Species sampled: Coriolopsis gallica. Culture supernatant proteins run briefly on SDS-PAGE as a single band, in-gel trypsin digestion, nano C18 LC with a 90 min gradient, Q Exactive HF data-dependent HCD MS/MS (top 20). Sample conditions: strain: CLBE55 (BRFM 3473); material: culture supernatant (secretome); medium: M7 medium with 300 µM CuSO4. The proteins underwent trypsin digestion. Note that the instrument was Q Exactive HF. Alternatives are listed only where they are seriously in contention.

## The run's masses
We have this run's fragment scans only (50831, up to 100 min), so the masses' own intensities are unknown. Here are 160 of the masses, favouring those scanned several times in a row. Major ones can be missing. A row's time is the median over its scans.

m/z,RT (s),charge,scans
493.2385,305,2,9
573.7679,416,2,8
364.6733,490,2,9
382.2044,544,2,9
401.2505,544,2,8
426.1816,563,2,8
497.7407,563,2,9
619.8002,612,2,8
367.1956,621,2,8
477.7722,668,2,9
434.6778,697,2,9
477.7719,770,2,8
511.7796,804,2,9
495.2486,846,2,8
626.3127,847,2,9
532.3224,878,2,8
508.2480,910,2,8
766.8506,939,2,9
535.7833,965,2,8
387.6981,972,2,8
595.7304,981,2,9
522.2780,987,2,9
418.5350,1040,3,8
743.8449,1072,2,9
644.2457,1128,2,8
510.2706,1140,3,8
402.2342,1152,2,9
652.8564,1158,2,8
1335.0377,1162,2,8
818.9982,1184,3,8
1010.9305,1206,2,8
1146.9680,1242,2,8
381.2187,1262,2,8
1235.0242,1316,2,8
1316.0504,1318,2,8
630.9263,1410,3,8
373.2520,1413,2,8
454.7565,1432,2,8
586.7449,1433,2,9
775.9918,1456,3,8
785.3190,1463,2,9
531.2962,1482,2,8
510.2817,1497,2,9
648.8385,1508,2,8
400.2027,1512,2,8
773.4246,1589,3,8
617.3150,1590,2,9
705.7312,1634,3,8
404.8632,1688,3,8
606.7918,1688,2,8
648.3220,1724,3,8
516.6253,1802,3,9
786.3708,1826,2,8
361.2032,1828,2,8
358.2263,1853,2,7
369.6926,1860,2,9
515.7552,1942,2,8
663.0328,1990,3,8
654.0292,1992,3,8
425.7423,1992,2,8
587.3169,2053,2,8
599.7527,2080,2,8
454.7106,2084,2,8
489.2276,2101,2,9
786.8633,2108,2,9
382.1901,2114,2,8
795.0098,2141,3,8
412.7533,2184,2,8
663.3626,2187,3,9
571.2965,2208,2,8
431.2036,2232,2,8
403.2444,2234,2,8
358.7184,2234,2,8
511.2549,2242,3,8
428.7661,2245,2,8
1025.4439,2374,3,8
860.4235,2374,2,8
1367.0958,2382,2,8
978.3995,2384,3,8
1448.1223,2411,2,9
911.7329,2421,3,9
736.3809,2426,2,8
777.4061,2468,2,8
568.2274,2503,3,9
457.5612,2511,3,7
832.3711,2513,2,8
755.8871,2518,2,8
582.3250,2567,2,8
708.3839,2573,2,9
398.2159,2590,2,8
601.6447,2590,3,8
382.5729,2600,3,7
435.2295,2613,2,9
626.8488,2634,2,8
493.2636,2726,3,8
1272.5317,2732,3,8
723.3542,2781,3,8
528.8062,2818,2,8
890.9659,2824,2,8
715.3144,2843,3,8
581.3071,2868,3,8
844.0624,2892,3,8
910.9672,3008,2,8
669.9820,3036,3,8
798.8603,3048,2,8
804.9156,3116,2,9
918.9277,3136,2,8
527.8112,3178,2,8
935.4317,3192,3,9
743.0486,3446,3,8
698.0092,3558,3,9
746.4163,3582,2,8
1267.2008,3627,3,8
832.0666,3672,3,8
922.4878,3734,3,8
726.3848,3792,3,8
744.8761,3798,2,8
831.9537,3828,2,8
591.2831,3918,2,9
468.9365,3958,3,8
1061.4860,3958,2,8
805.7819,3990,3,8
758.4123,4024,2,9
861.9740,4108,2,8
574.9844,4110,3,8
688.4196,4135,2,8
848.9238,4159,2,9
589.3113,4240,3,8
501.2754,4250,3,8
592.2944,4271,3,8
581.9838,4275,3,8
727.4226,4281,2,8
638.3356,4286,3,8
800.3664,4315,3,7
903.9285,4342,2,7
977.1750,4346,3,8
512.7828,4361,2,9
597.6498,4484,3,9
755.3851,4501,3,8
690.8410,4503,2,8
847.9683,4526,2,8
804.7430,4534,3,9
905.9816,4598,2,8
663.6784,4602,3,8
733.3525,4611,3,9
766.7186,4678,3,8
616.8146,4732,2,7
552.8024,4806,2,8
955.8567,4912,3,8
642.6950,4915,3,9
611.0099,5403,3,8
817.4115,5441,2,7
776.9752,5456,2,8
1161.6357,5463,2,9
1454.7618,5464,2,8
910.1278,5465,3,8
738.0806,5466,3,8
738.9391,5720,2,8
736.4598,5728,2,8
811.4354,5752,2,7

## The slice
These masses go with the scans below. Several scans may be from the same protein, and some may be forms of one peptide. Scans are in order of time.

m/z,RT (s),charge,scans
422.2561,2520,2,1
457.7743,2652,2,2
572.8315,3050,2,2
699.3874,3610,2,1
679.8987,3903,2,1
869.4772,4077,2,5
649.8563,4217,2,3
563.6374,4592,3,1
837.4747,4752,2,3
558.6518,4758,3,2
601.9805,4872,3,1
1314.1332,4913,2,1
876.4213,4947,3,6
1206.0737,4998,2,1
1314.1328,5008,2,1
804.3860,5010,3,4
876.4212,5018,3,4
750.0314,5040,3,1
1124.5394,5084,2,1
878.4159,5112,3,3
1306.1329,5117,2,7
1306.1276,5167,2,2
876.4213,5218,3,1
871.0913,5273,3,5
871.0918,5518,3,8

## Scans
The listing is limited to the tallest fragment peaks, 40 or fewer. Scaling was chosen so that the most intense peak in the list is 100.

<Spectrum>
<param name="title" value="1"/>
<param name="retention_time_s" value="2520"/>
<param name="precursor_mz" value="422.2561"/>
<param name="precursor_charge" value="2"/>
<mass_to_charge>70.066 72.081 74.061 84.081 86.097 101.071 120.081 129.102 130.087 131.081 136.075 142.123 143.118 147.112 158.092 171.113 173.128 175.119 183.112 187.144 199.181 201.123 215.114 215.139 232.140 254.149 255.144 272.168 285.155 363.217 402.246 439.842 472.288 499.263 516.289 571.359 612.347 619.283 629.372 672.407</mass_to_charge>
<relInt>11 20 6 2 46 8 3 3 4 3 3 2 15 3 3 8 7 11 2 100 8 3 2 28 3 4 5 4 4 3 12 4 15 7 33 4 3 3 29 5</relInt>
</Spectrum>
Rank 1: TLINGLGR
Confidence in the match: 0.99
Annotated peaks: 175.12: y(1); 232.14: y(2); 402.25: y(4); 516.29: y(5); 629.37: y(6); 215.14: b(2); 158.09: y(1)-NH3; 215.11: y(2)-NH3; 499.26: y(5)-NH3; 612.35: y(6)-NH3; 363.22: y(7)-NH3 2+; 74.06: a(1); 187.14: a(2); 143.12: GL-CO internal; 171.11: GL internal; 285.16: ING internal; 86.10: imm L/I

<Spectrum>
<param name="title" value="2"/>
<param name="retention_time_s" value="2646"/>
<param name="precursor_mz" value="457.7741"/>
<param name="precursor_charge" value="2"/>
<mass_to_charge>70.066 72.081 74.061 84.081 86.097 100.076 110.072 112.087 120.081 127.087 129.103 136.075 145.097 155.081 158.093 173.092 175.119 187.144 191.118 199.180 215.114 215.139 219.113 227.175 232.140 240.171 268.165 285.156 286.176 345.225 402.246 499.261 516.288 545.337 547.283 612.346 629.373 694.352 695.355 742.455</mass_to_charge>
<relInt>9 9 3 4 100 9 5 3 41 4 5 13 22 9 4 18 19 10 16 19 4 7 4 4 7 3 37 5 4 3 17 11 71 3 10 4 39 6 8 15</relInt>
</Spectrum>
Compared with scan 1, the neutral mass is about 71.04 Da heavier. The peaks in common include that scan's y(1), y(2), y(4), y(5) and y(6). Moved by the same mass: that scan's b(2) to 286.18 (b(3) here).
Rank 1: ATLINGLGR
Confidence in the match: 0.99
Annotated peaks: 175.12: y(1); 232.14: y(2); 345.23: y(3); 402.25: y(4); 516.29: y(5); 629.37: y(6); 742.46: y(7); 173.09: b(2); 286.18: b(3); 158.09: y(1)-NH3; 215.11: y(2)-NH3; 499.26: y(5)-NH3; 612.35: y(6)-NH3; 155.08: b(2)-H2O; 268.17: b(3)-H2O; 145.10: a(2); 187.14: TL-CO internal; 199.18: LI-CO internal; 215.14: TL internal; 227.18: LI internal; 285.16: ING internal; 74.06: imm T; 86.10: imm L/I; 112.09: imm R-NH3

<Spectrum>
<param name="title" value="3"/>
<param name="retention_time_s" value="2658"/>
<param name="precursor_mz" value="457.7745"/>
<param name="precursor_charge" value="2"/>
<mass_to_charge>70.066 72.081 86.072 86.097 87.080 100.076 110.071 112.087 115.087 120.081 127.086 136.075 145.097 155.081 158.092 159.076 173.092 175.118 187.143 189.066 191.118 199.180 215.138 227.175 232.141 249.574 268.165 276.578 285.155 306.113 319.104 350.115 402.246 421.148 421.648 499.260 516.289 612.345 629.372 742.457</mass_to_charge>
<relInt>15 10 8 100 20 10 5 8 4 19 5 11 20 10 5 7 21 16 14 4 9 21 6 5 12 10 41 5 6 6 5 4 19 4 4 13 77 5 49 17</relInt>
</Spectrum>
Same precursor as scan 2 and at about the same time. Shared peaks include that scan's b(2), y(1), y(2), y(4), y(5), y(6) and y(7).
Rank 1: ATLINGLGR
Confidence in the match: 0.99
Annotated peaks: 175.12: y(1); 232.14: y(2); 402.25: y(4); 516.29: y(5); 629.37: y(6); 742.46: y(7); 173.09: b(2); 158.09: y(1)-NH3; 499.26: y(5)-NH3; 612.35: y(6)-NH3; 155.08: b(2)-H2O; 268.17: b(3)-H2O; 145.10: a(2); 187.14: TL-CO internal; 199.18: LI-CO internal; 215.14: TL internal; 227.18: LI internal; 285.16: ING internal; 86.10: imm L/I; 112.09: imm R-NH3

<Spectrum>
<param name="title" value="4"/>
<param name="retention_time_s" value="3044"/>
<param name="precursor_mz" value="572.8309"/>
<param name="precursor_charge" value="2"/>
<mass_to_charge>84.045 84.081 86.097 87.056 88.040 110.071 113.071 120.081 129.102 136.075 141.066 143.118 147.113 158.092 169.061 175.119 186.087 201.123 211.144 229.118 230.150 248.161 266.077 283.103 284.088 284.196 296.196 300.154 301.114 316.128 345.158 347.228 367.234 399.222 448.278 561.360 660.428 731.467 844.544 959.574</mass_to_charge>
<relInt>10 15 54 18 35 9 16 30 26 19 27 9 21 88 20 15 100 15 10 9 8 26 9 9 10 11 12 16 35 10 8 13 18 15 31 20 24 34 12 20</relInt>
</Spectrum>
Rank 1: NADLAVITVTK
Confidence in the match: 0.99
Annotated peaks: 147.11: y(1); 248.16: y(2); 347.23: y(3); 448.28: y(4); 561.36: y(5); 660.43: y(6); 731.47: y(7); 844.54: y(8); 959.57: y(9); 186.09: b(2); 301.11: b(3); 129.10: y(1)-H2O; 230.15: y(2)-H2O; 169.06: b(2)-NH3; 283.10: b(3)-H2O; 284.09: b(3)-NH3; 87.06: a(1); 158.09: a(2); 201.12: TV internal; 229.12: DL internal; 284.20: LAV internal; 300.15: ADL internal; 399.22: DLAV internal; 84.08: imm K-NH3; 86.10: imm L/I; 88.04: imm D

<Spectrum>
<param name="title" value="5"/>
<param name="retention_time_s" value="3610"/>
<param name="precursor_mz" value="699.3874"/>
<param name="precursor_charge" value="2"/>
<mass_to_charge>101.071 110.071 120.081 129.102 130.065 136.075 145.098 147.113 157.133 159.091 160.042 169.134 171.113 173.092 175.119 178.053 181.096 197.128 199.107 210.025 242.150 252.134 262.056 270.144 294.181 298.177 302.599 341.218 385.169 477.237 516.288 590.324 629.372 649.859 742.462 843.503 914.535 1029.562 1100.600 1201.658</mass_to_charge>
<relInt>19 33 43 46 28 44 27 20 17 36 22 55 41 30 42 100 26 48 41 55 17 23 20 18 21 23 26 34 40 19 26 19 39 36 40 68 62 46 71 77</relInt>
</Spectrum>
Compared with scan 3, the neutral mass is about 483.23 Da heavier. Recurring here: scan 3's y(1), y(5), y(6) and y(7).
Rank 1: VPTADATLINGLGR
Confidence in the match: 0.90
Annotated peaks: 175.12: y(1); 516.29: y(5); 629.37: y(6); 742.46: y(7); 843.50: y(8); 914.54: y(9); 1029.56: y(10); 1100.60: y(11); 1201.66: y(12); 649.86: y(13) 2+; 197.13: b(2); 298.18: b(3); 169.13: a(2); 145.10: TA-CO internal; 171.11: GL internal; 173.09: TA internal; 181.10: PT-H2O internal; 199.11: PT internal; 252.13: PTA-H2O internal; 270.14: PTA internal; 341.22: LIN internal; 385.17: PTAD internal

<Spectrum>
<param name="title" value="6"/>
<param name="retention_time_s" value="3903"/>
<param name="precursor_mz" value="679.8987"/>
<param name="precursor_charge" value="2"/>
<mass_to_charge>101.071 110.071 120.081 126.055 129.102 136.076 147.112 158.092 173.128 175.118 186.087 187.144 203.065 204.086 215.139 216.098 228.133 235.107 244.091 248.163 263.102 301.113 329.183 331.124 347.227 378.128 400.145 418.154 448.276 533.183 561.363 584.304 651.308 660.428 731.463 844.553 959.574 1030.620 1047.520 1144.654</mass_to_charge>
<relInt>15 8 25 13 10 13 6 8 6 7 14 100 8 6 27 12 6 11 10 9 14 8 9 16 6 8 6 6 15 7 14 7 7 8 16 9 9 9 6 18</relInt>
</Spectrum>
Relative to scan 4, the neutral mass is about 214.14 Da heavier. Recurring here: that scan's y(2), y(3), y(4), y(5), y(6), y(7), y(8) and y(9).
Rank 1: TLNADLAVITVTK
Confidence in the match: 0.99
Annotated peaks: 147.11: y(1); 248.16: y(2); 347.23: y(3); 448.28: y(4); 561.36: y(5); 660.43: y(6); 731.46: y(7); 844.55: y(8); 959.57: y(9); 1030.62: y(10); 1144.65: y(11); 215.14: b(2); 329.18: b(3); 129.10: y(1)-H2O; 187.14: a(2); 158.09: NA-CO internal; 186.09: NA internal; 228.13: LN internal; 301.11: NAD internal

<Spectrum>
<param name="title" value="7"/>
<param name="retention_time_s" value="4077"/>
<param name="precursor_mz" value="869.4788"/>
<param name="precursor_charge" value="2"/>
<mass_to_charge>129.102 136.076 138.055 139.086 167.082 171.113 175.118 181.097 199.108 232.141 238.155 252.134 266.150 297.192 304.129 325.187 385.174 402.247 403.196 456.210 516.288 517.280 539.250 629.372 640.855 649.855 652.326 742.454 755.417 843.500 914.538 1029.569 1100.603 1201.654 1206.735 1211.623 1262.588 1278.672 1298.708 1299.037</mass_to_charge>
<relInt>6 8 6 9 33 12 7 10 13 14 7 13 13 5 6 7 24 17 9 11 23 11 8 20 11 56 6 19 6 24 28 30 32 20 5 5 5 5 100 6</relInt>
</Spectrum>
Against scan 5, the neutral mass is about 340.18 Da heavier. Shared peaks include that scan's y(6), y(7), y(8), y(9), y(10), y(11), y(12) and y(13) 2+.
Rank 1: VGSPVPTADATLINGLGR
Confidence in the match: 0.99
Annotated peaks: 175.12: y(1); 232.14: y(2); 402.25: y(4); 516.29: y(5); 629.37: y(6); 742.45: y(7); 843.50: y(8); 914.54: y(9); 1029.57: y(10); 1100.60: y(11); 1201.65: y(12); 1298.71: y(13); 649.86: y(13) 2+; 640.86: y(13)-H2O 2+; 139.09: b(2)-H2O; 129.10: a(2); 171.11: GL internal; 181.10: PT-H2O internal; 199.11: PT internal; 385.17: PTAD internal; 456.21: PTADA internal

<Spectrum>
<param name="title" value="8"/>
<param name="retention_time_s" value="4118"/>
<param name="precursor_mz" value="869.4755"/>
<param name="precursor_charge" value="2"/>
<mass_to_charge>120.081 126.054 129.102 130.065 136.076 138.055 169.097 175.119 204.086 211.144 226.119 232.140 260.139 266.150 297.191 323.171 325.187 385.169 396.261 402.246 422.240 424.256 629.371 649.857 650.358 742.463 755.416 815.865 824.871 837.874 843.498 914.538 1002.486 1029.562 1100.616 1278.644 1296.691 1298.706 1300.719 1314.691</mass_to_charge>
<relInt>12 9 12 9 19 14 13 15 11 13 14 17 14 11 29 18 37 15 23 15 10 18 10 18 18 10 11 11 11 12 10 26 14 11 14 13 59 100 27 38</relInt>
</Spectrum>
Same precursor as scan 7. The peaks in common include scan 7's y(6), y(7), y(8), y(9), y(10), y(11), y(13) and y(13) 2+.
Rank 1: VGSPVPTADATLINGLGR
Confidence in the match: 0.99
Annotated peaks: 175.12: y(1); 232.14: y(2); 402.25: y(4); 629.37: y(6); 742.46: y(7); 843.50: y(8); 914.54: y(9); 1029.56: y(10); 1100.62: y(11); 1298.71: y(13); 649.86: y(13) 2+; 226.12: b(3)-H2O; 323.17: b(4)-H2O; 422.24: b(5)-H2O; 129.10: a(2); 385.17: PTAD internal; 650.36: y(13) 2+ 13C

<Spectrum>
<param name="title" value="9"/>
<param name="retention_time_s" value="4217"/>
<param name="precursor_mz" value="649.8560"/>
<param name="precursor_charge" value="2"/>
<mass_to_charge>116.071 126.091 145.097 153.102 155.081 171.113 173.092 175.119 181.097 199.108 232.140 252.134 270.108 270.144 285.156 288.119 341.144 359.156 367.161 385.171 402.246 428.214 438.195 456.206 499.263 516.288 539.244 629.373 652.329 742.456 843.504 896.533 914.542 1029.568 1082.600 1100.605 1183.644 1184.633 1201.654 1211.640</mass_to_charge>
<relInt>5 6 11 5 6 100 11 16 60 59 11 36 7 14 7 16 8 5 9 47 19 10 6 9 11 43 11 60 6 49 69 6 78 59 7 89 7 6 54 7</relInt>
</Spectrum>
Against scan 5, this peptide measures about 99.06 Da lighter. Recurring here: that scan's y(5), y(6), y(7), y(8), y(9), y(10), y(11) and y(12). Moved by the same mass: scan 5's b(3) to 199.11 (b(2) here).
Rank 1: PTADATLINGLGR
Confidence in the match: 0.99
Annotated peaks: 175.12: y(1); 232.14: y(2); 402.25: y(4); 516.29: y(5); 629.37: y(6); 742.46: y(7); 843.50: y(8); 914.54: y(9); 1029.57: y(10); 1100.61: y(11); 1201.65: y(12); 199.11: b(2); 270.14: b(3); 385.17: b(4); 456.21: b(5); 499.26: y(5)-NH3; 896.53: y(9)-H2O; 1082.60: y(11)-H2O; 1183.64: y(12)-H2O; 1184.63: y(12)-NH3; 181.10: b(2)-H2O; 252.13: b(3)-H2O; 367.16: b(4)-H2O; 438.20: b(5)-H2O; 539.24: b(6)-H2O; 652.33: b(7)-H2O; 171.11: a(2); 428.21: a(5); 145.10: TA-CO internal; 155.08: TA-H2O internal; 173.09: TA internal; 270.11: TAD-H2O internal; 285.16: ING internal; 288.12: TAD internal; 359.16: TADA internal

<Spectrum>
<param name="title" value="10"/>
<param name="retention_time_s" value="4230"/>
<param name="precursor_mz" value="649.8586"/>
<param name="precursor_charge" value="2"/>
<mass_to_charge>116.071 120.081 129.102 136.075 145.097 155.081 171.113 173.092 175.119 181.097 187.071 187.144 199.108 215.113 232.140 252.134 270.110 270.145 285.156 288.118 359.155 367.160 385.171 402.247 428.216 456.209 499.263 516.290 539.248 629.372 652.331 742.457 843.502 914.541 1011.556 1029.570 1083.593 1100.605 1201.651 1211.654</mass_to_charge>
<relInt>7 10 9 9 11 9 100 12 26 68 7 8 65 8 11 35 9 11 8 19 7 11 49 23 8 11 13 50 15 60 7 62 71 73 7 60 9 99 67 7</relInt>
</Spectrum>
The same precursor as scan 9 and at about the same time. The peaks in common include scan 9's y(5), y(6), y(7), y(8), y(9), y(10), y(11) and y(12).
Rank 1: PTADATLINGLGR
Confidence in the match: 0.99
Annotated peaks: 175.12: y(1); 232.14: y(2); 402.25: y(4); 516.29: y(5); 629.37: y(6); 742.46: y(7); 843.50: y(8); 914.54: y(9); 1029.57: y(10); 1100.61: y(11); 1201.65: y(12); 199.11: b(2); 270.15: b(3); 385.17: b(4); 456.21: b(5); 215.11: y(2)-NH3; 499.26: y(5)-NH3; 1011.56: y(10)-H2O; 181.10: b(2)-H2O; 252.13: b(3)-H2O; 367.16: b(4)-H2O; 539.25: b(6)-H2O; 652.33: b(7)-H2O; 171.11: a(2); 428.22: a(5); 145.10: TA-CO internal; 155.08: TA-H2O internal; 173.09: TA internal; 187.07: AD internal; 270.11: TAD-H2O internal; 285.16: ING internal; 288.12: TAD internal; 359.16: TADA internal

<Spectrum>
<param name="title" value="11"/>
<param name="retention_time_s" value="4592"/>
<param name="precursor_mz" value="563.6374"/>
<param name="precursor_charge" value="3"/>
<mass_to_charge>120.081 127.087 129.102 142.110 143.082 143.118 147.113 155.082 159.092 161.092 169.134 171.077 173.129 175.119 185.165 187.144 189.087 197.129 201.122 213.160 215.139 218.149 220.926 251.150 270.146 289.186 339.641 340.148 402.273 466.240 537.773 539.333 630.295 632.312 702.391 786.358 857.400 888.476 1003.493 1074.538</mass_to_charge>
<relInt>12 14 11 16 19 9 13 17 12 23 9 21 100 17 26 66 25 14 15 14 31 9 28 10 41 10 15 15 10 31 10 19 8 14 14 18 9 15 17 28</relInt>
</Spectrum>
Rank 1: STVITLADWYHLAAK
Confidence in the match: 0.99
Annotated peaks: 147.11: y(1); 218.15: y(2); 289.19: y(3); 402.27: y(4); 539.33: y(5); 702.39: y(6); 888.48: y(7); 1003.49: y(8); 1074.54: y(9); 537.77: y(9) 2+; 189.09: b(2); 129.10: y(1)-H2O; 201.12: y(2)-NH3; 171.08: b(2)-H2O; 270.15: b(3)-H2O; 161.09: a(2); 159.09: imm W

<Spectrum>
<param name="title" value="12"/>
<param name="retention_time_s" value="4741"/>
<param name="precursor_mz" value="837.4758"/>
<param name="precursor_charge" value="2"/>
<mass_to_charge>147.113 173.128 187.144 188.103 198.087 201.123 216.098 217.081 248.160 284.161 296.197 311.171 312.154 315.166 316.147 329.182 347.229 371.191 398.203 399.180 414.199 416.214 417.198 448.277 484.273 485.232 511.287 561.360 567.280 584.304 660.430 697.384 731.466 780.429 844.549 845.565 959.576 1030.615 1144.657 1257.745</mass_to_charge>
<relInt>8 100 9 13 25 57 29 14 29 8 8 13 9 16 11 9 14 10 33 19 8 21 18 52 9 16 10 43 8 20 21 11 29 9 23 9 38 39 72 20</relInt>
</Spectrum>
Rank 1: SINTLNADLAVITVTK as its M+1 isotope
Confidence in the match: 0.85
Annotated peaks: 147.11: y(1); 248.16: y(2); 347.23: y(3); 448.28: y(4); 561.36: y(5); 660.43: y(6); 731.47: y(7); 844.55: y(8); 959.58: y(9); 1030.62: y(10); 1144.66: y(11); 1257.75: y(12); 201.12: b(2); 315.17: b(3); 416.21: b(4); 398.20: b(4)-H2O; 511.29: b(5)-H2O; 173.13: a(2); 188.10: NT-CO internal; 198.09: NT-H2O internal; 216.10: NT internal; 311.17: INT-H2O internal; 329.18: INT internal; 371.19: ADLA internal; 414.20: LNAD internal; 845.57: y(8) 13C

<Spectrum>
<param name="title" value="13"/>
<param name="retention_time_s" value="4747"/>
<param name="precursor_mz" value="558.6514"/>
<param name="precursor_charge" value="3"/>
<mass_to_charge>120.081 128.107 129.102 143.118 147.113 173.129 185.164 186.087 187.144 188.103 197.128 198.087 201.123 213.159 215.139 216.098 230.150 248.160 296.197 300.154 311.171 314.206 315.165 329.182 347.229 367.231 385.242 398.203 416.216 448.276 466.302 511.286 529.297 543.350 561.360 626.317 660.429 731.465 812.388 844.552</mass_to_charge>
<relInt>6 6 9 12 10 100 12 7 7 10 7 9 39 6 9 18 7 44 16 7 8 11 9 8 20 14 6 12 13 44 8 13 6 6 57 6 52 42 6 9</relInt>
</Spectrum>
Rank 1: SINTLNADLAVITVTK as its M+1 isotope
Confidence in the match: 0.90
Annotated peaks: 147.11: y(1); 248.16: y(2); 347.23: y(3); 448.28: y(4); 561.36: y(5); 660.43: y(6); 731.47: y(7); 844.55: y(8); 201.12: b(2); 315.17: b(3); 416.22: b(4); 529.30: b(5); 129.10: y(1)-H2O; 230.15: y(2)-H2O; 543.35: y(5)-H2O; 398.20: b(4)-H2O; 511.29: b(5)-H2O; 626.32: b(6)-NH3; 173.13: a(2); 185.16: VI-CO internal; 186.09: NA internal; 187.14: TL-CO internal; 188.10: NT-CO internal; 197.13: TL-H2O internal; 198.09: NT-H2O internal; 213.16: VI internal; 215.14: TL internal; 216.10: NT internal; 296.20: VIT-H2O internal; 300.15: ADL internal; 311.17: INT-H2O internal; 314.21: VIT internal; 329.18: INT internal; 385.24: AVIT internal

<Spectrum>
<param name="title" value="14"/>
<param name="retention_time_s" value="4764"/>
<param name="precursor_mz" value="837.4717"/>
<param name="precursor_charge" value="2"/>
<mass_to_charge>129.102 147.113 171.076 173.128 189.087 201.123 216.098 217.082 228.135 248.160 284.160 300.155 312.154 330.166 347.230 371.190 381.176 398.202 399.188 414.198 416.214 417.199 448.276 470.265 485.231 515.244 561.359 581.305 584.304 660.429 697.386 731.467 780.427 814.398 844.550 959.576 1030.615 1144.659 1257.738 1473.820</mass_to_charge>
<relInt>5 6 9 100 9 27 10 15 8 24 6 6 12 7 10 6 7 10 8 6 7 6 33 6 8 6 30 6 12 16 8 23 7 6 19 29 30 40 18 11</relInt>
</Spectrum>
Relative to scan 6, this peptide measures about 315.15 Da heavier. The peaks in common include scan 6's y(4), y(5), y(6), y(7), y(8), y(9), y(10) and y(11).
Rank 1: SIDTLNADLAVITVTK
Confidence in the match: 0.99
Annotated peaks: 147.11: y(1); 248.16: y(2); 347.23: y(3); 448.28: y(4); 561.36: y(5); 660.43: y(6); 731.47: y(7); 844.55: y(8); 959.58: y(9); 1030.62: y(10); 1144.66: y(11); 1257.74: y(12); 1473.82: y(14); 201.12: b(2); 417.20: b(4); 129.10: y(1)-H2O; 399.19: b(4)-H2O; 173.13: a(2); 189.09: DT-CO internal; 217.08: DT internal; 228.14: LN internal; 300.16: ADL internal; 312.15: IDT-H2O internal; 330.17: IDT internal; 371.19: ADLA internal; 414.20: LNAD internal

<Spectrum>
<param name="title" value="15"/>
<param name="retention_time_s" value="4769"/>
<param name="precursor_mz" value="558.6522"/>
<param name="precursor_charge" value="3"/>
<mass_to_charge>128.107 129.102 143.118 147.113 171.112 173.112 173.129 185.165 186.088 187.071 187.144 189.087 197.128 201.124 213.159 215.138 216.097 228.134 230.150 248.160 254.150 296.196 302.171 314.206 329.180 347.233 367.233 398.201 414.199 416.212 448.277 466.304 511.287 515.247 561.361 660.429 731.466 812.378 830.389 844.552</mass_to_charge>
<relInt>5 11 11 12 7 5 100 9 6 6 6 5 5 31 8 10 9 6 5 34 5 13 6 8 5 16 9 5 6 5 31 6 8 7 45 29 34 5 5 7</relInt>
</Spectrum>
Same neutral mass as scan 14, in a different charge state and at about the same time. Recurring here: that scan's y(1), y(2), y(3), y(4), y(5), y(6), y(7) and y(8).
Rank 1: SIDTLNADLAVITVTK
Confidence in the match: 0.55
Alternative assignments: SINTLNADLAVITVTK as its M+1 isotope, 0.35
The evidence is split between these peptides.
Annotated peaks under the best match: 147.11: y(1); 248.16: y(2); 347.23: y(3); 448.28: y(4); 561.36: y(5); 660.43: y(6); 731.47: y(7); 844.55: y(8); 201.12: b(2); 830.39: b(8); 129.10: y(1)-H2O; 230.15: y(2)-H2O; 812.38: b(8)-H2O; 173.13: a(2); 143.12: AV-CO internal; 171.11: AV internal; 185.17: VI-CO internal; 186.09: NA internal; 187.07: AD internal; 187.14: TL-CO internal; 197.13: TL-H2O internal; 213.16: VI internal; 215.14: TL internal; 228.13: LN internal; 296.20: VIT-H2O internal; 302.17: TVT internal; 314.21: VIT internal; 329.18: TLN internal; 414.20: LNAD internal

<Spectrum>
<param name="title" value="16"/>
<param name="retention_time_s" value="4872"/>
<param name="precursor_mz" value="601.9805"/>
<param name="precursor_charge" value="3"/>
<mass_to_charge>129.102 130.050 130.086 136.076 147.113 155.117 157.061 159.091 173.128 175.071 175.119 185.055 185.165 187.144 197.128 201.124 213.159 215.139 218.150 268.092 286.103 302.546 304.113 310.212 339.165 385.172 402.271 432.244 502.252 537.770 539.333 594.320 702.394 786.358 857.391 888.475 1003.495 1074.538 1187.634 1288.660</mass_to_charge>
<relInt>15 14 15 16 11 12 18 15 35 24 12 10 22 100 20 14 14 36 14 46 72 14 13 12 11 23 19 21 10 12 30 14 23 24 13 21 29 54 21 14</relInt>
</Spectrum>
Compared with scan 11, this peptide measures about 115.03 Da heavier. Shared peaks include that scan's y(2), y(4), y(5), y(6), y(7), y(8), y(9) and y(9) 2+. Shifted by that mass: scan 11's b(2) to 304.11 (b(3) here).
Rank 1: DSTVITLADWYHLAAK
Confidence in the match: 0.99
Annotated peaks: 147.11: y(1); 218.15: y(2); 402.27: y(4); 539.33: y(5); 702.39: y(6); 888.48: y(7); 1003.50: y(8); 502.25: y(8) 2+; 1074.54: y(9); 537.77: y(9) 2+; 1187.63: y(10); 594.32: y(10) 2+; 1288.66: y(11); 304.11: b(3); 129.10: y(1)-H2O; 130.09: y(1)-NH3; 201.12: y(2)-NH3; 185.06: b(2)-H2O; 286.10: b(3)-H2O; 385.17: b(4)-H2O; 175.07: a(2); 185.17: VI-CO internal; 187.14: IT-CO internal; 197.13: IT-H2O internal; 213.16: VI internal; 215.14: IT internal; 136.08: imm Y; 159.09: imm W

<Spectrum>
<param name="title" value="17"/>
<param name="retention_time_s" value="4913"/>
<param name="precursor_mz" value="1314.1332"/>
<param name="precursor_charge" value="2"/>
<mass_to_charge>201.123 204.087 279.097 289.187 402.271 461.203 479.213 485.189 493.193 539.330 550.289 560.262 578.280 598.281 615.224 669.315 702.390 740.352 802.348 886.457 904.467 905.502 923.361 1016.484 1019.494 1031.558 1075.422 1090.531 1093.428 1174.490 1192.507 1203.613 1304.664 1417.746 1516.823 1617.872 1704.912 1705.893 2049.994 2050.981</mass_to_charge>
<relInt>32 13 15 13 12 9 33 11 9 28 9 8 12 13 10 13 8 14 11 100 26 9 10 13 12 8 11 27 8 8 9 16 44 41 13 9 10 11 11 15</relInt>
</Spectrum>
Compared with scan 16, this peptide measures about 823.33 Da heavier. Shared peaks include that scan's y(4), y(5) and y(6).
Rank 1: SLYDVDDDSTVITLADW[Oxidation]YHLAAK
Confidence in the match: 0.90
Annotated peaks: 289.19: y(3); 402.27: y(4); 539.33: y(5); 702.39: y(6); 904.47: y(7); 1019.49: y(8); 1090.53: y(9); 1203.61: y(10); 1304.66: y(11); 1417.75: y(12); 1516.82: y(13); 1617.87: y(14); 2049.99: y(18); 201.12: b(2); 479.21: b(4); 578.28: b(5); 923.36: b(8); 1016.48: y(18)-H2O 2+; 461.20: b(4)-H2O; 1093.43: b(10)-H2O; 1192.51: b(11)-H2O; 550.29: a(5); 279.10: YD internal; 493.19: YDVD internal; 2050.98: y(18) 13C

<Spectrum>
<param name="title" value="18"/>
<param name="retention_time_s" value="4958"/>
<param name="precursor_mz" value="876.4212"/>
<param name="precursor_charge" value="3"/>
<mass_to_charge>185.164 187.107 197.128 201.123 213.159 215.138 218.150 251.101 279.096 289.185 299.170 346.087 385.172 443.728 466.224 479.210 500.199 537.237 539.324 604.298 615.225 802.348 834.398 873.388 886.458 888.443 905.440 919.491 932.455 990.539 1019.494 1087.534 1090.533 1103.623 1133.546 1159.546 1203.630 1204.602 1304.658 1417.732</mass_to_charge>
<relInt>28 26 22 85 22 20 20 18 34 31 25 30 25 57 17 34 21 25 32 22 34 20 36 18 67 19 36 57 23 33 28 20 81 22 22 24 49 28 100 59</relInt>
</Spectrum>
Rank 1: SLYDVDDDSTVITLADW[Oxidation]YHLAAK
Confidence in the match: 0.35
Annotated peaks: 218.15: y(2); 289.19: y(3); 539.32: y(5); 1019.49: y(8); 1090.53: y(9); 1203.63: y(10); 1304.66: y(11); 1417.73: y(12); 201.12: b(2); 479.21: b(4); 346.09: DDD internal

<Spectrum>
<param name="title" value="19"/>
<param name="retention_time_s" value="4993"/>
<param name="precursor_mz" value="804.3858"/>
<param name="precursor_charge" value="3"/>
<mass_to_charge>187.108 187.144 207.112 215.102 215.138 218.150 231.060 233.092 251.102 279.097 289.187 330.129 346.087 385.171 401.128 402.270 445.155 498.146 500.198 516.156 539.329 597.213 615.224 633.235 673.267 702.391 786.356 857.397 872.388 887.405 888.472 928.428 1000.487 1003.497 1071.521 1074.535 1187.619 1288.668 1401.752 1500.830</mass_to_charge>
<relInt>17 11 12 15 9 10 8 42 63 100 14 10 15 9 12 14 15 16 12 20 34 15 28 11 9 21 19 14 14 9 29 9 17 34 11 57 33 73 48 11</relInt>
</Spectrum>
Compared with scan 16, the neutral mass is about 607.22 Da heavier. The peaks in common include that scan's y(4), y(5), y(6), y(7), y(8), y(9), y(10) and y(11).
Rank 1: YDVDDDSTVITLADWYHLAAK
Confidence in the match: 0.99
Annotated peaks: 218.15: y(2); 289.19: y(3); 402.27: y(4); 539.33: y(5); 702.39: y(6); 888.47: y(7); 1003.50: y(8); 1074.54: y(9); 1187.62: y(10); 1288.67: y(11); 1401.75: y(12); 1500.83: y(13); 279.10: b(2); 251.10: a(2); 187.11: DV-CO internal; 187.14: IT-CO internal; 215.10: DV internal; 215.14: IT internal; 231.06: DD internal; 330.13: DVD internal; 346.09: DDD internal; 445.16: DVDD internal

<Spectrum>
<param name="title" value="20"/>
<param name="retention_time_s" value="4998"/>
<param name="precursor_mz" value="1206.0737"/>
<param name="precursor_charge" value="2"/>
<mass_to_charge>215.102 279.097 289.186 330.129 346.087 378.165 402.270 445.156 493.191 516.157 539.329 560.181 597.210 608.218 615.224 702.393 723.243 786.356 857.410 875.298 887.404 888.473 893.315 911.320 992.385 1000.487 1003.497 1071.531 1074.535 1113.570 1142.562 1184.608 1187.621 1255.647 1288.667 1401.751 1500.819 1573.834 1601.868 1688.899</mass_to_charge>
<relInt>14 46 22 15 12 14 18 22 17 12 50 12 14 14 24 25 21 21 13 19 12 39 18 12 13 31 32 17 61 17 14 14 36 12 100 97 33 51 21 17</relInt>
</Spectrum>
The same neutral mass as scan 19, in a different charge state and at about the same time. Shared peaks include scan 19's y(6), y(7), y(8), y(9), y(10), y(11), y(12) and y(13).
Rank 1: YDVDDDSTVITLADWYHLAAK
Confidence in the match: 0.99
Annotated peaks: 289.19: y(3); 402.27: y(4); 539.33: y(5); 702.39: y(6); 888.47: y(7); 1003.50: y(8); 1074.54: y(9); 1187.62: y(10); 1288.67: y(11); 1401.75: y(12); 1500.82: y(13); 1601.87: y(14); 1688.90: y(15); 279.10: b(2); 378.17: b(3); 493.19: b(4); 608.22: b(5); 723.24: b(6); 911.32: b(8); 893.32: b(8)-H2O; 992.39: b(9)-H2O; 215.10: DV internal; 330.13: DVD internal; 346.09: DDD internal; 445.16: DVDD internal

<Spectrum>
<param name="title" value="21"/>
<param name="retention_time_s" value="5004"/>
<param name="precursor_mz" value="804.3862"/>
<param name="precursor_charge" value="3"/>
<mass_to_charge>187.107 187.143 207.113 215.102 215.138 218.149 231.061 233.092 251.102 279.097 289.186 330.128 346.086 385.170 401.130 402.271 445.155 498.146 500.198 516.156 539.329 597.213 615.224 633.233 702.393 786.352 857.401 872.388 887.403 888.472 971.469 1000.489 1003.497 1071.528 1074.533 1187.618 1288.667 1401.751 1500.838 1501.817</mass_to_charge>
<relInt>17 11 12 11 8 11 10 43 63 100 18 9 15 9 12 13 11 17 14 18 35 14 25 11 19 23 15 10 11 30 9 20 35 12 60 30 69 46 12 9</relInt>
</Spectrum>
Same precursor as scan 19 and at about the same time. Shared peaks include scan 19's y(5), y(6), y(7), y(8), y(9), y(10), y(11) and y(12).
Rank 1: YDVDDDSTVITLADWYHLAAK
Confidence in the match: 0.99
Annotated peaks: 218.15: y(2); 289.19: y(3); 402.27: y(4); 539.33: y(5); 702.39: y(6); 888.47: y(7); 1003.50: y(8); 1074.53: y(9); 1187.62: y(10); 1288.67: y(11); 1401.75: y(12); 279.10: b(2); 251.10: a(2); 187.11: DV-CO internal; 187.14: IT-CO internal; 215.10: DV internal; 215.14: IT internal; 231.06: DD internal; 330.13: DVD internal; 346.09: DDD internal; 445.16: DVDD internal

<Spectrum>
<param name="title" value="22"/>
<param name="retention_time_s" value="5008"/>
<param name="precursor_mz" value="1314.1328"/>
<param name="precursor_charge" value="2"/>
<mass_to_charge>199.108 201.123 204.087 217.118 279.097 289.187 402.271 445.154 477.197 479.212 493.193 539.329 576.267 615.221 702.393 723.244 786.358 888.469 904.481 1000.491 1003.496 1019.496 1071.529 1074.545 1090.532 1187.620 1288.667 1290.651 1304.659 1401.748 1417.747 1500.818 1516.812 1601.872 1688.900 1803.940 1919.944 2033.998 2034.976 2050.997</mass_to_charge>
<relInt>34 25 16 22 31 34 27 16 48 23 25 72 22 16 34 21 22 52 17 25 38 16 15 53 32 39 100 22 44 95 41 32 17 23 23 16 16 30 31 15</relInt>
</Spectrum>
Rank 1: not identified

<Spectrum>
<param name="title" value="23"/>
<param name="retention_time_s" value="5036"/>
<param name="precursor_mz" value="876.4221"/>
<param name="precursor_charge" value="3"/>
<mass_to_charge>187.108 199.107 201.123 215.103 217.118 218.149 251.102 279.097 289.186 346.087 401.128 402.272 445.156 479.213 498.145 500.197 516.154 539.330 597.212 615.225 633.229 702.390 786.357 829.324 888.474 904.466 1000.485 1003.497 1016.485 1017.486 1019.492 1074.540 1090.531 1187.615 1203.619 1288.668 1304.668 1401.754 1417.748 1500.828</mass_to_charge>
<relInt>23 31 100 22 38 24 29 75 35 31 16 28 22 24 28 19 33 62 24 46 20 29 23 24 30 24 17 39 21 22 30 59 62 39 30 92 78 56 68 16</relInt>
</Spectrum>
Rank 1: unidentified

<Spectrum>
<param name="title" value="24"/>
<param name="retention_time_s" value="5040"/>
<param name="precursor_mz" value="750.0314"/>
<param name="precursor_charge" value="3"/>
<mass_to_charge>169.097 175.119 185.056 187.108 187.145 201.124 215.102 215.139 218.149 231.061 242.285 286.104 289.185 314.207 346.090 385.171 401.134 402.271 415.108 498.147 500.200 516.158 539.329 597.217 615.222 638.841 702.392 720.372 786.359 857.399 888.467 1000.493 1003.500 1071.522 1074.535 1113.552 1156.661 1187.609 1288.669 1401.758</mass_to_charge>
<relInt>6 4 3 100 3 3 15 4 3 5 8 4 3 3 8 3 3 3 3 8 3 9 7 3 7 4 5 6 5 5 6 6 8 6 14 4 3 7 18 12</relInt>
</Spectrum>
Compared with scan 20, this peptide measures about 163.06 Da lighter. Shared peaks include that scan's y(5), y(6), y(7), y(8), y(9), y(10), y(11) and y(12). Shifted by that mass: that scan's b(3) to 215.10 (b(2) here).
Rank 1: DVDDDSTVITLADWYHLAAK
Confidence in the match: 0.99
Annotated peaks: 218.15: y(2); 289.19: y(3); 402.27: y(4); 539.33: y(5); 702.39: y(6); 888.47: y(7); 1003.50: y(8); 1074.54: y(9); 1187.61: y(10); 1288.67: y(11); 1401.76: y(12); 215.10: b(2); 201.12: y(2)-NH3; 187.11: a(2); 187.15: IT-CO internal; 215.14: IT internal; 231.06: DD internal; 314.21: TVI internal; 346.09: DDD internal

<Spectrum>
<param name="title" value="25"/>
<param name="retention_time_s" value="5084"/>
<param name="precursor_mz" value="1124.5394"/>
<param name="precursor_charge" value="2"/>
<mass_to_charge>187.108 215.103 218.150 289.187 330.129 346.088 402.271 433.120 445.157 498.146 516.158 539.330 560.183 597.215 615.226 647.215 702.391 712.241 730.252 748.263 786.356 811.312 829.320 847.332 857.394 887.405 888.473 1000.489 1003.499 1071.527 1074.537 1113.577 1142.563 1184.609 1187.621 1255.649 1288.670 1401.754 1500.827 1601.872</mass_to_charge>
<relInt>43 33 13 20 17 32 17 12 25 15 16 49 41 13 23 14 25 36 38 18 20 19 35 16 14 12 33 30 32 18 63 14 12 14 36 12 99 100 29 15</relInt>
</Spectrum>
Same neutral mass as scan 24, at another charge. Shared peaks include that scan's y(5), y(6), y(7), y(8), y(9), y(10), y(11) and y(12).
Rank 1: DVDDDSTVITLADWYHLAAK
Confidence in the match: 0.99
Annotated peaks: 218.15: y(2); 289.19: y(3); 402.27: y(4); 539.33: y(5); 702.39: y(6); 888.47: y(7); 1003.50: y(8); 1074.54: y(9); 1187.62: y(10); 1288.67: y(11); 1401.75: y(12); 1500.83: y(13); 1601.87: y(14); 215.10: b(2); 330.13: b(3); 445.16: b(4); 560.18: b(5); 647.22: b(6); 748.26: b(7); 847.33: b(8); 730.25: b(7)-H2O; 829.32: b(8)-H2O; 187.11: a(2); 346.09: DDD internal; 433.12: DDDS internal

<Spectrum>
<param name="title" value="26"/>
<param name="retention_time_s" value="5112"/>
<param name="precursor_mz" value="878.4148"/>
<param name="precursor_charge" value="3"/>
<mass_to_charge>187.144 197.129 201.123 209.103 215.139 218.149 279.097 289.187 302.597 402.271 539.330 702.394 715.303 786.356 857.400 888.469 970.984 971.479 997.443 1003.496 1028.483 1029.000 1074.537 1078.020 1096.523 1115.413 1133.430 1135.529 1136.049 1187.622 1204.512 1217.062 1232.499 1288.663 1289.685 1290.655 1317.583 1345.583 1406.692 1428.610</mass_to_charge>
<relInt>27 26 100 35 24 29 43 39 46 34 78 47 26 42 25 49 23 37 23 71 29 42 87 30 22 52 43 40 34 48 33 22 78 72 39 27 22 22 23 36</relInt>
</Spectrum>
Compared with scan 17, this peptide measures about 5.97 Da heavier. Shared peaks include scan 17's b(2), y(3), y(4), y(5) and y(6).
Rank 1: SLYDVDDDSTVITLADWYHLAAK with a sodium ion in place of a proton (+21.982 Da) (unlocalised)
Confidence in the match: 0.90
Annotated peaks: 218.15: y(2); 289.19: y(3); 402.27: y(4); 539.33: y(5); 702.39: y(6); 888.47: y(7); 1003.50: y(8); 1074.54: y(9); 1187.62: y(10); 1288.66: y(11); 970.98: y(17) 2+; 1028.48: y(18) 2+; 1078.02: y(19) 2+; 1135.53: y(20) 2+; 1217.06: y(21) 2+; 201.12: b(2); 1133.43: b(10); 1232.50: b(11); 1345.58: b(12); 1115.41: b(10)-H2O; 1428.61: b(13)-H2O; 1204.51: a(11); 1317.58: a(12); 187.14: IT-CO internal; 197.13: IT-H2O internal; 215.14: IT internal; 279.10: YD internal; 971.48: y(17) 2+ 13C; 1029.00: y(18) 2+ 13C; 1136.05: y(20) 2+ 13C; 1289.69: y(11) 13C

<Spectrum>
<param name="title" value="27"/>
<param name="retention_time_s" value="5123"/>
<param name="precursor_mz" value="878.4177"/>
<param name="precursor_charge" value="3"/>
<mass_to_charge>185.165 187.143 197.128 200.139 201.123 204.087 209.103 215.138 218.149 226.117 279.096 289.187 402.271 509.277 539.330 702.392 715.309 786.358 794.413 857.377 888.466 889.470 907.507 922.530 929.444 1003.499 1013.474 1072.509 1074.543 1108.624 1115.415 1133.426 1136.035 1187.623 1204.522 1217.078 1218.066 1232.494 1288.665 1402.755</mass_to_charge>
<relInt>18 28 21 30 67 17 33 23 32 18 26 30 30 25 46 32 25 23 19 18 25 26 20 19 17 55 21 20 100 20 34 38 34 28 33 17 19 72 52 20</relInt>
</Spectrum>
The same precursor as scan 26 and at about the same time. A modification may sit on another residue here, which would move the fragments between the two sites. The peaks in common include scan 26's y(4), y(5), y(6), y(7), y(8), y(9), y(10) and y(11).
Rank 1: SLYDVDDDSTVITLADWYHLAAK + a sodium ion in place of a proton (+21.982 Da) (site open)
Confidence in the match: 0.90
Annotated peaks: 218.15: y(2); 289.19: y(3); 402.27: y(4); 539.33: y(5); 702.39: y(6); 888.47: y(7); 1003.50: y(8); 1074.54: y(9); 1187.62: y(10); 1288.67: y(11); 201.12: b(2); 1133.43: b(10); 1232.49: b(11); 200.14: y(2)-H2O; 1115.42: b(10)-H2O; 187.14: IT-CO internal; 197.13: IT-H2O internal; 215.14: IT internal; 279.10: YD internal; 889.47: y(7) 13C

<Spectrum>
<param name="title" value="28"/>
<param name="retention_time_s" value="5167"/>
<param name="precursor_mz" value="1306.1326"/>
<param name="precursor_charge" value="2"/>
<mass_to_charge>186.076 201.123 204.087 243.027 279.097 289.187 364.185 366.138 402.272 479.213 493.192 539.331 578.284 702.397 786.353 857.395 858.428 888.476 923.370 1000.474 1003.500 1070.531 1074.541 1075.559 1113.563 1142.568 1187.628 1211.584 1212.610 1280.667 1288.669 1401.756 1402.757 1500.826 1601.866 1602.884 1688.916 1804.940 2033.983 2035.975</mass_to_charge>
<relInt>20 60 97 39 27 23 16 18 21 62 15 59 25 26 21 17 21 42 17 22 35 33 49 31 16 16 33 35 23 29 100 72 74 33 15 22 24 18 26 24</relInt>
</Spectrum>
Compared with scan 17, the neutral mass is about 16.00 Da lighter. Shared peaks include that scan's b(2), b(4), b(5), b(8), y(3), y(4), y(5) and y(6). Moved by the same mass: that scan's y(7) to 888.48, y(8) to 1003.50, y(9) to 1074.54, y(10) to 1187.63, y(11) to 1288.67.
Rank 1: SLYDVDDDSTVITLADWYHLAAK
Confidence in the match: 0.99
Annotated peaks: 289.19: y(3); 402.27: y(4); 539.33: y(5); 702.40: y(6); 888.48: y(7); 1003.50: y(8); 1074.54: y(9); 1187.63: y(10); 1288.67: y(11); 1401.76: y(12); 1500.83: y(13); 1601.87: y(14); 1688.92: y(15); 2033.98: y(18); 201.12: b(2); 364.19: b(3); 479.21: b(4); 578.28: b(5); 923.37: b(8); 279.10: YD internal; 493.19: YDVD internal; 1075.56: y(9) 13C; 1402.76: y(12) 13C; 1602.88: y(14) 13C

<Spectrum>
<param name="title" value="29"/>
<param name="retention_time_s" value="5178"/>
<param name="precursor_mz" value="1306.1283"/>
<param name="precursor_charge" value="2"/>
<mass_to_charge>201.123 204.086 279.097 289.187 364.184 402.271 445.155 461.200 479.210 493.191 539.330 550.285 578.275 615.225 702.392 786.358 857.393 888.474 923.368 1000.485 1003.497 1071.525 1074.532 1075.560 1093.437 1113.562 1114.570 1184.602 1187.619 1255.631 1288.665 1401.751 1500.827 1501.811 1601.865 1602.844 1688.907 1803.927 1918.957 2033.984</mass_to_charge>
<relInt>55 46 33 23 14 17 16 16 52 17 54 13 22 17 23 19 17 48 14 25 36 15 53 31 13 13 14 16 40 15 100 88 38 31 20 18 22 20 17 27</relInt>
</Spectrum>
Same precursor as scan 28 and at about the same time. Shared peaks include that scan's y(9), y(10), y(11), y(12), y(13), y(14), y(15) and y(18).
Rank 1: SLYDVDDDSTVITLADWYHLAAK
Confidence in the match: 0.99
Annotated peaks: 289.19: y(3); 402.27: y(4); 539.33: y(5); 702.39: y(6); 888.47: y(7); 1003.50: y(8); 1074.53: y(9); 1187.62: y(10); 1288.67: y(11); 1401.75: y(12); 1500.83: y(13); 1601.87: y(14); 1688.91: y(15); 1803.93: y(16); 1918.96: y(17); 2033.98: y(18); 201.12: b(2); 364.18: b(3); 479.21: b(4); 578.28: b(5); 923.37: b(8); 461.20: b(4)-H2O; 1093.44: b(10)-H2O; 550.29: a(5); 279.10: YD internal; 445.16: DVDD internal; 493.19: YDVD internal; 1501.81: y(13) 13C; 1602.84: y(14) 13C

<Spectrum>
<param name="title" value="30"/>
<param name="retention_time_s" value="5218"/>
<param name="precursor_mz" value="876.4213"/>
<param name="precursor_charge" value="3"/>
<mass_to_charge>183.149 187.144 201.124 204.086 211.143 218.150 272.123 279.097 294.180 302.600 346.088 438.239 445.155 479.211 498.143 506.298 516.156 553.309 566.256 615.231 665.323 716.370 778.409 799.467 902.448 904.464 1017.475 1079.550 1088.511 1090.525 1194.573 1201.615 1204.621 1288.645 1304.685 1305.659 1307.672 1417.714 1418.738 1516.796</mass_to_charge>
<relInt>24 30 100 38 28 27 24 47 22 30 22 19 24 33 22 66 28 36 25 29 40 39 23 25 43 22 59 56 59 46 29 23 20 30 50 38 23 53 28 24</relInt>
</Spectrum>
Rank 1: SLYDVDDDSTVITLADW[Oxidation]YHLAAK
Confidence in the match: 0.25
Alternative assignments: SLYDVDDDSTVITLADWYH[Oxidation]LAAK, 0.10
Positional isomers that this scan does not fully resolve.
Annotated peaks under the best match: 218.15: y(2); 904.46: y(7); 1090.53: y(9); 1304.69: y(11); 1417.71: y(12); 1516.80: y(13); 201.12: b(2); 479.21: b(4); 346.09: DDD internal; 445.16: DVDD internal; 1418.74: y(12) 13C

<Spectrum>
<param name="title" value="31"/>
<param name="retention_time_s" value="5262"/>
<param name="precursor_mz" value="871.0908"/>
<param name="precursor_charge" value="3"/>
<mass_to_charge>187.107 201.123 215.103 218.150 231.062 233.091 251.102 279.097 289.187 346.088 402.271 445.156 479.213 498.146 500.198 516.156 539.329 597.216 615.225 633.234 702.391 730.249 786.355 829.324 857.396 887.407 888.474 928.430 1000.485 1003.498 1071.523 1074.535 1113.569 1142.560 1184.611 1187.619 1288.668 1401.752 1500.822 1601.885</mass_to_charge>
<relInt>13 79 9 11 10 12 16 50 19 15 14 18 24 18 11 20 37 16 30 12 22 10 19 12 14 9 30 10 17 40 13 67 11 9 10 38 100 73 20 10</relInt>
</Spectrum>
Same neutral mass as scan 28, in a different charge state, but 2 min later. The peaks in common include scan 28's y(6), y(7), y(8), y(9), y(10), y(11), y(12) and y(13).
Rank 1: SLYDVDDDSTVITLADWYHLAAK
Confidence in the match: 0.99
Annotated peaks: 218.15: y(2); 289.19: y(3); 402.27: y(4); 539.33: y(5); 702.39: y(6); 888.47: y(7); 1003.50: y(8); 1074.54: y(9); 1187.62: y(10); 1288.67: y(11); 1401.75: y(12); 1500.82: y(13); 201.12: b(2); 479.21: b(4); 187.11: DV-CO internal; 215.10: DV internal; 231.06: DD internal; 251.10: YD-CO internal; 279.10: YD internal; 346.09: DDD internal; 445.16: DVDD internal

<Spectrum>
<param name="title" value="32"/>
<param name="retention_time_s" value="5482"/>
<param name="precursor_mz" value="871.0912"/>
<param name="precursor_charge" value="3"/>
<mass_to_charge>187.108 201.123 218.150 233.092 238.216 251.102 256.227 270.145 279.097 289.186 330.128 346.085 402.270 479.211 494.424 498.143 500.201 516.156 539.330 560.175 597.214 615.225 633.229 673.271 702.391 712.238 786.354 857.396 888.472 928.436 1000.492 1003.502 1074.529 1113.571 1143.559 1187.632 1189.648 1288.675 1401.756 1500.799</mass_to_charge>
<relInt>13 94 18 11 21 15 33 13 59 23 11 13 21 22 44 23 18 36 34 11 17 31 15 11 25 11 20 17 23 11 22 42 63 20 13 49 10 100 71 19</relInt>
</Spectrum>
The same neutral mass as scan 28, at another charge, but 5 min later. Shared peaks include scan 28's y(6), y(7), y(8), y(9), y(10), y(11), y(12) and y(13).
Rank 1: SLYDVDDDSTVITLADWYHLAAK
Confidence in the match: 0.99
Annotated peaks: 218.15: y(2); 289.19: y(3); 402.27: y(4); 539.33: y(5); 702.39: y(6); 888.47: y(7); 1003.50: y(8); 1074.53: y(9); 1187.63: y(10); 1288.68: y(11); 1401.76: y(12); 1500.80: y(13); 201.12: b(2); 479.21: b(4); 251.10: YD-CO internal; 279.10: YD internal; 330.13: DVD internal; 346.09: DDD internal

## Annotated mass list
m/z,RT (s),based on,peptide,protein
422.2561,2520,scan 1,TLINGLGR,lcc1
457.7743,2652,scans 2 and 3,ATLINGLGR,lcc1
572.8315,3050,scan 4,NADLAVITVTK,lcc1
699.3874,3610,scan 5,VPTADATLINGLGR,lcc1
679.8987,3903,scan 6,TLNADLAVITVTK,lcc1
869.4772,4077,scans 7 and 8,VGSPVPTADATLINGLGR,lcc1
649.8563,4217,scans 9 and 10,PTADATLINGLGR,lcc1
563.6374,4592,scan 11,STVITLADWYHLAAK,lcc1
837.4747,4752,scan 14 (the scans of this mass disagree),SIDTLNADLAVITVTK,lcc1
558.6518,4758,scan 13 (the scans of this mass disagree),SINTLNADLAVITVTK as its M+1 isotope,a variant or close relative of lcc1
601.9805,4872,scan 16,DSTVITLADWYHLAAK,lcc1
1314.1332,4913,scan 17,SLYDVDDDSTVITLADW[Oxidation]YHLAAK,lcc1
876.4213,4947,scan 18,SLYDVDDDSTVITLADW[Oxidation]YHLAAK (only a guess),"lcc1, if the peptide is right"
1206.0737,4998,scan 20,YDVDDDSTVITLADWYHLAAK,lcc1
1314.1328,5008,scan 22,unassigned,-
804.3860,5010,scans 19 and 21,YDVDDDSTVITLADWYHLAAK,lcc1
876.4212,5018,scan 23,unassigned,-
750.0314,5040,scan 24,DVDDDSTVITLADWYHLAAK,lcc1
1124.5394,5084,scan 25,DVDDDSTVITLADWYHLAAK,lcc1
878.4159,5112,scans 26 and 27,SLYDVDDDSTVITLADWYHLAAK with a sodium ion in place of a proton (+21.982 Da); the site is not settled,lcc1
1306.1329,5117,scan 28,SLYDVDDDSTVITLADWYHLAAK,lcc1
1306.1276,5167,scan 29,SLYDVDDDSTVITLADWYHLAAK,lcc1
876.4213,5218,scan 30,SLYDVDDDSTVITLADW[Oxidation]YHLAAK (only a guess),"lcc1, if the peptide is right"
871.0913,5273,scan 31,SLYDVDDDSTVITLADWYHLAAK,lcc1
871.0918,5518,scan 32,SLYDVDDDSTVITLADWYHLAAK,lcc1

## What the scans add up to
- Scans 1, 2, 3, 4, 5, 6, 7, 8, 9, 10, 11, 12, 13, 14, 16, 17, 19, 20, 21, 24, 25, 26, 27, 28, 29, 31 and 32: 14 peptides of laccase (lcc1, A0A1X9J0N4, Coriolopsis gallica) or of its close relatives. Scans 15, 18 and 30 may belong here too.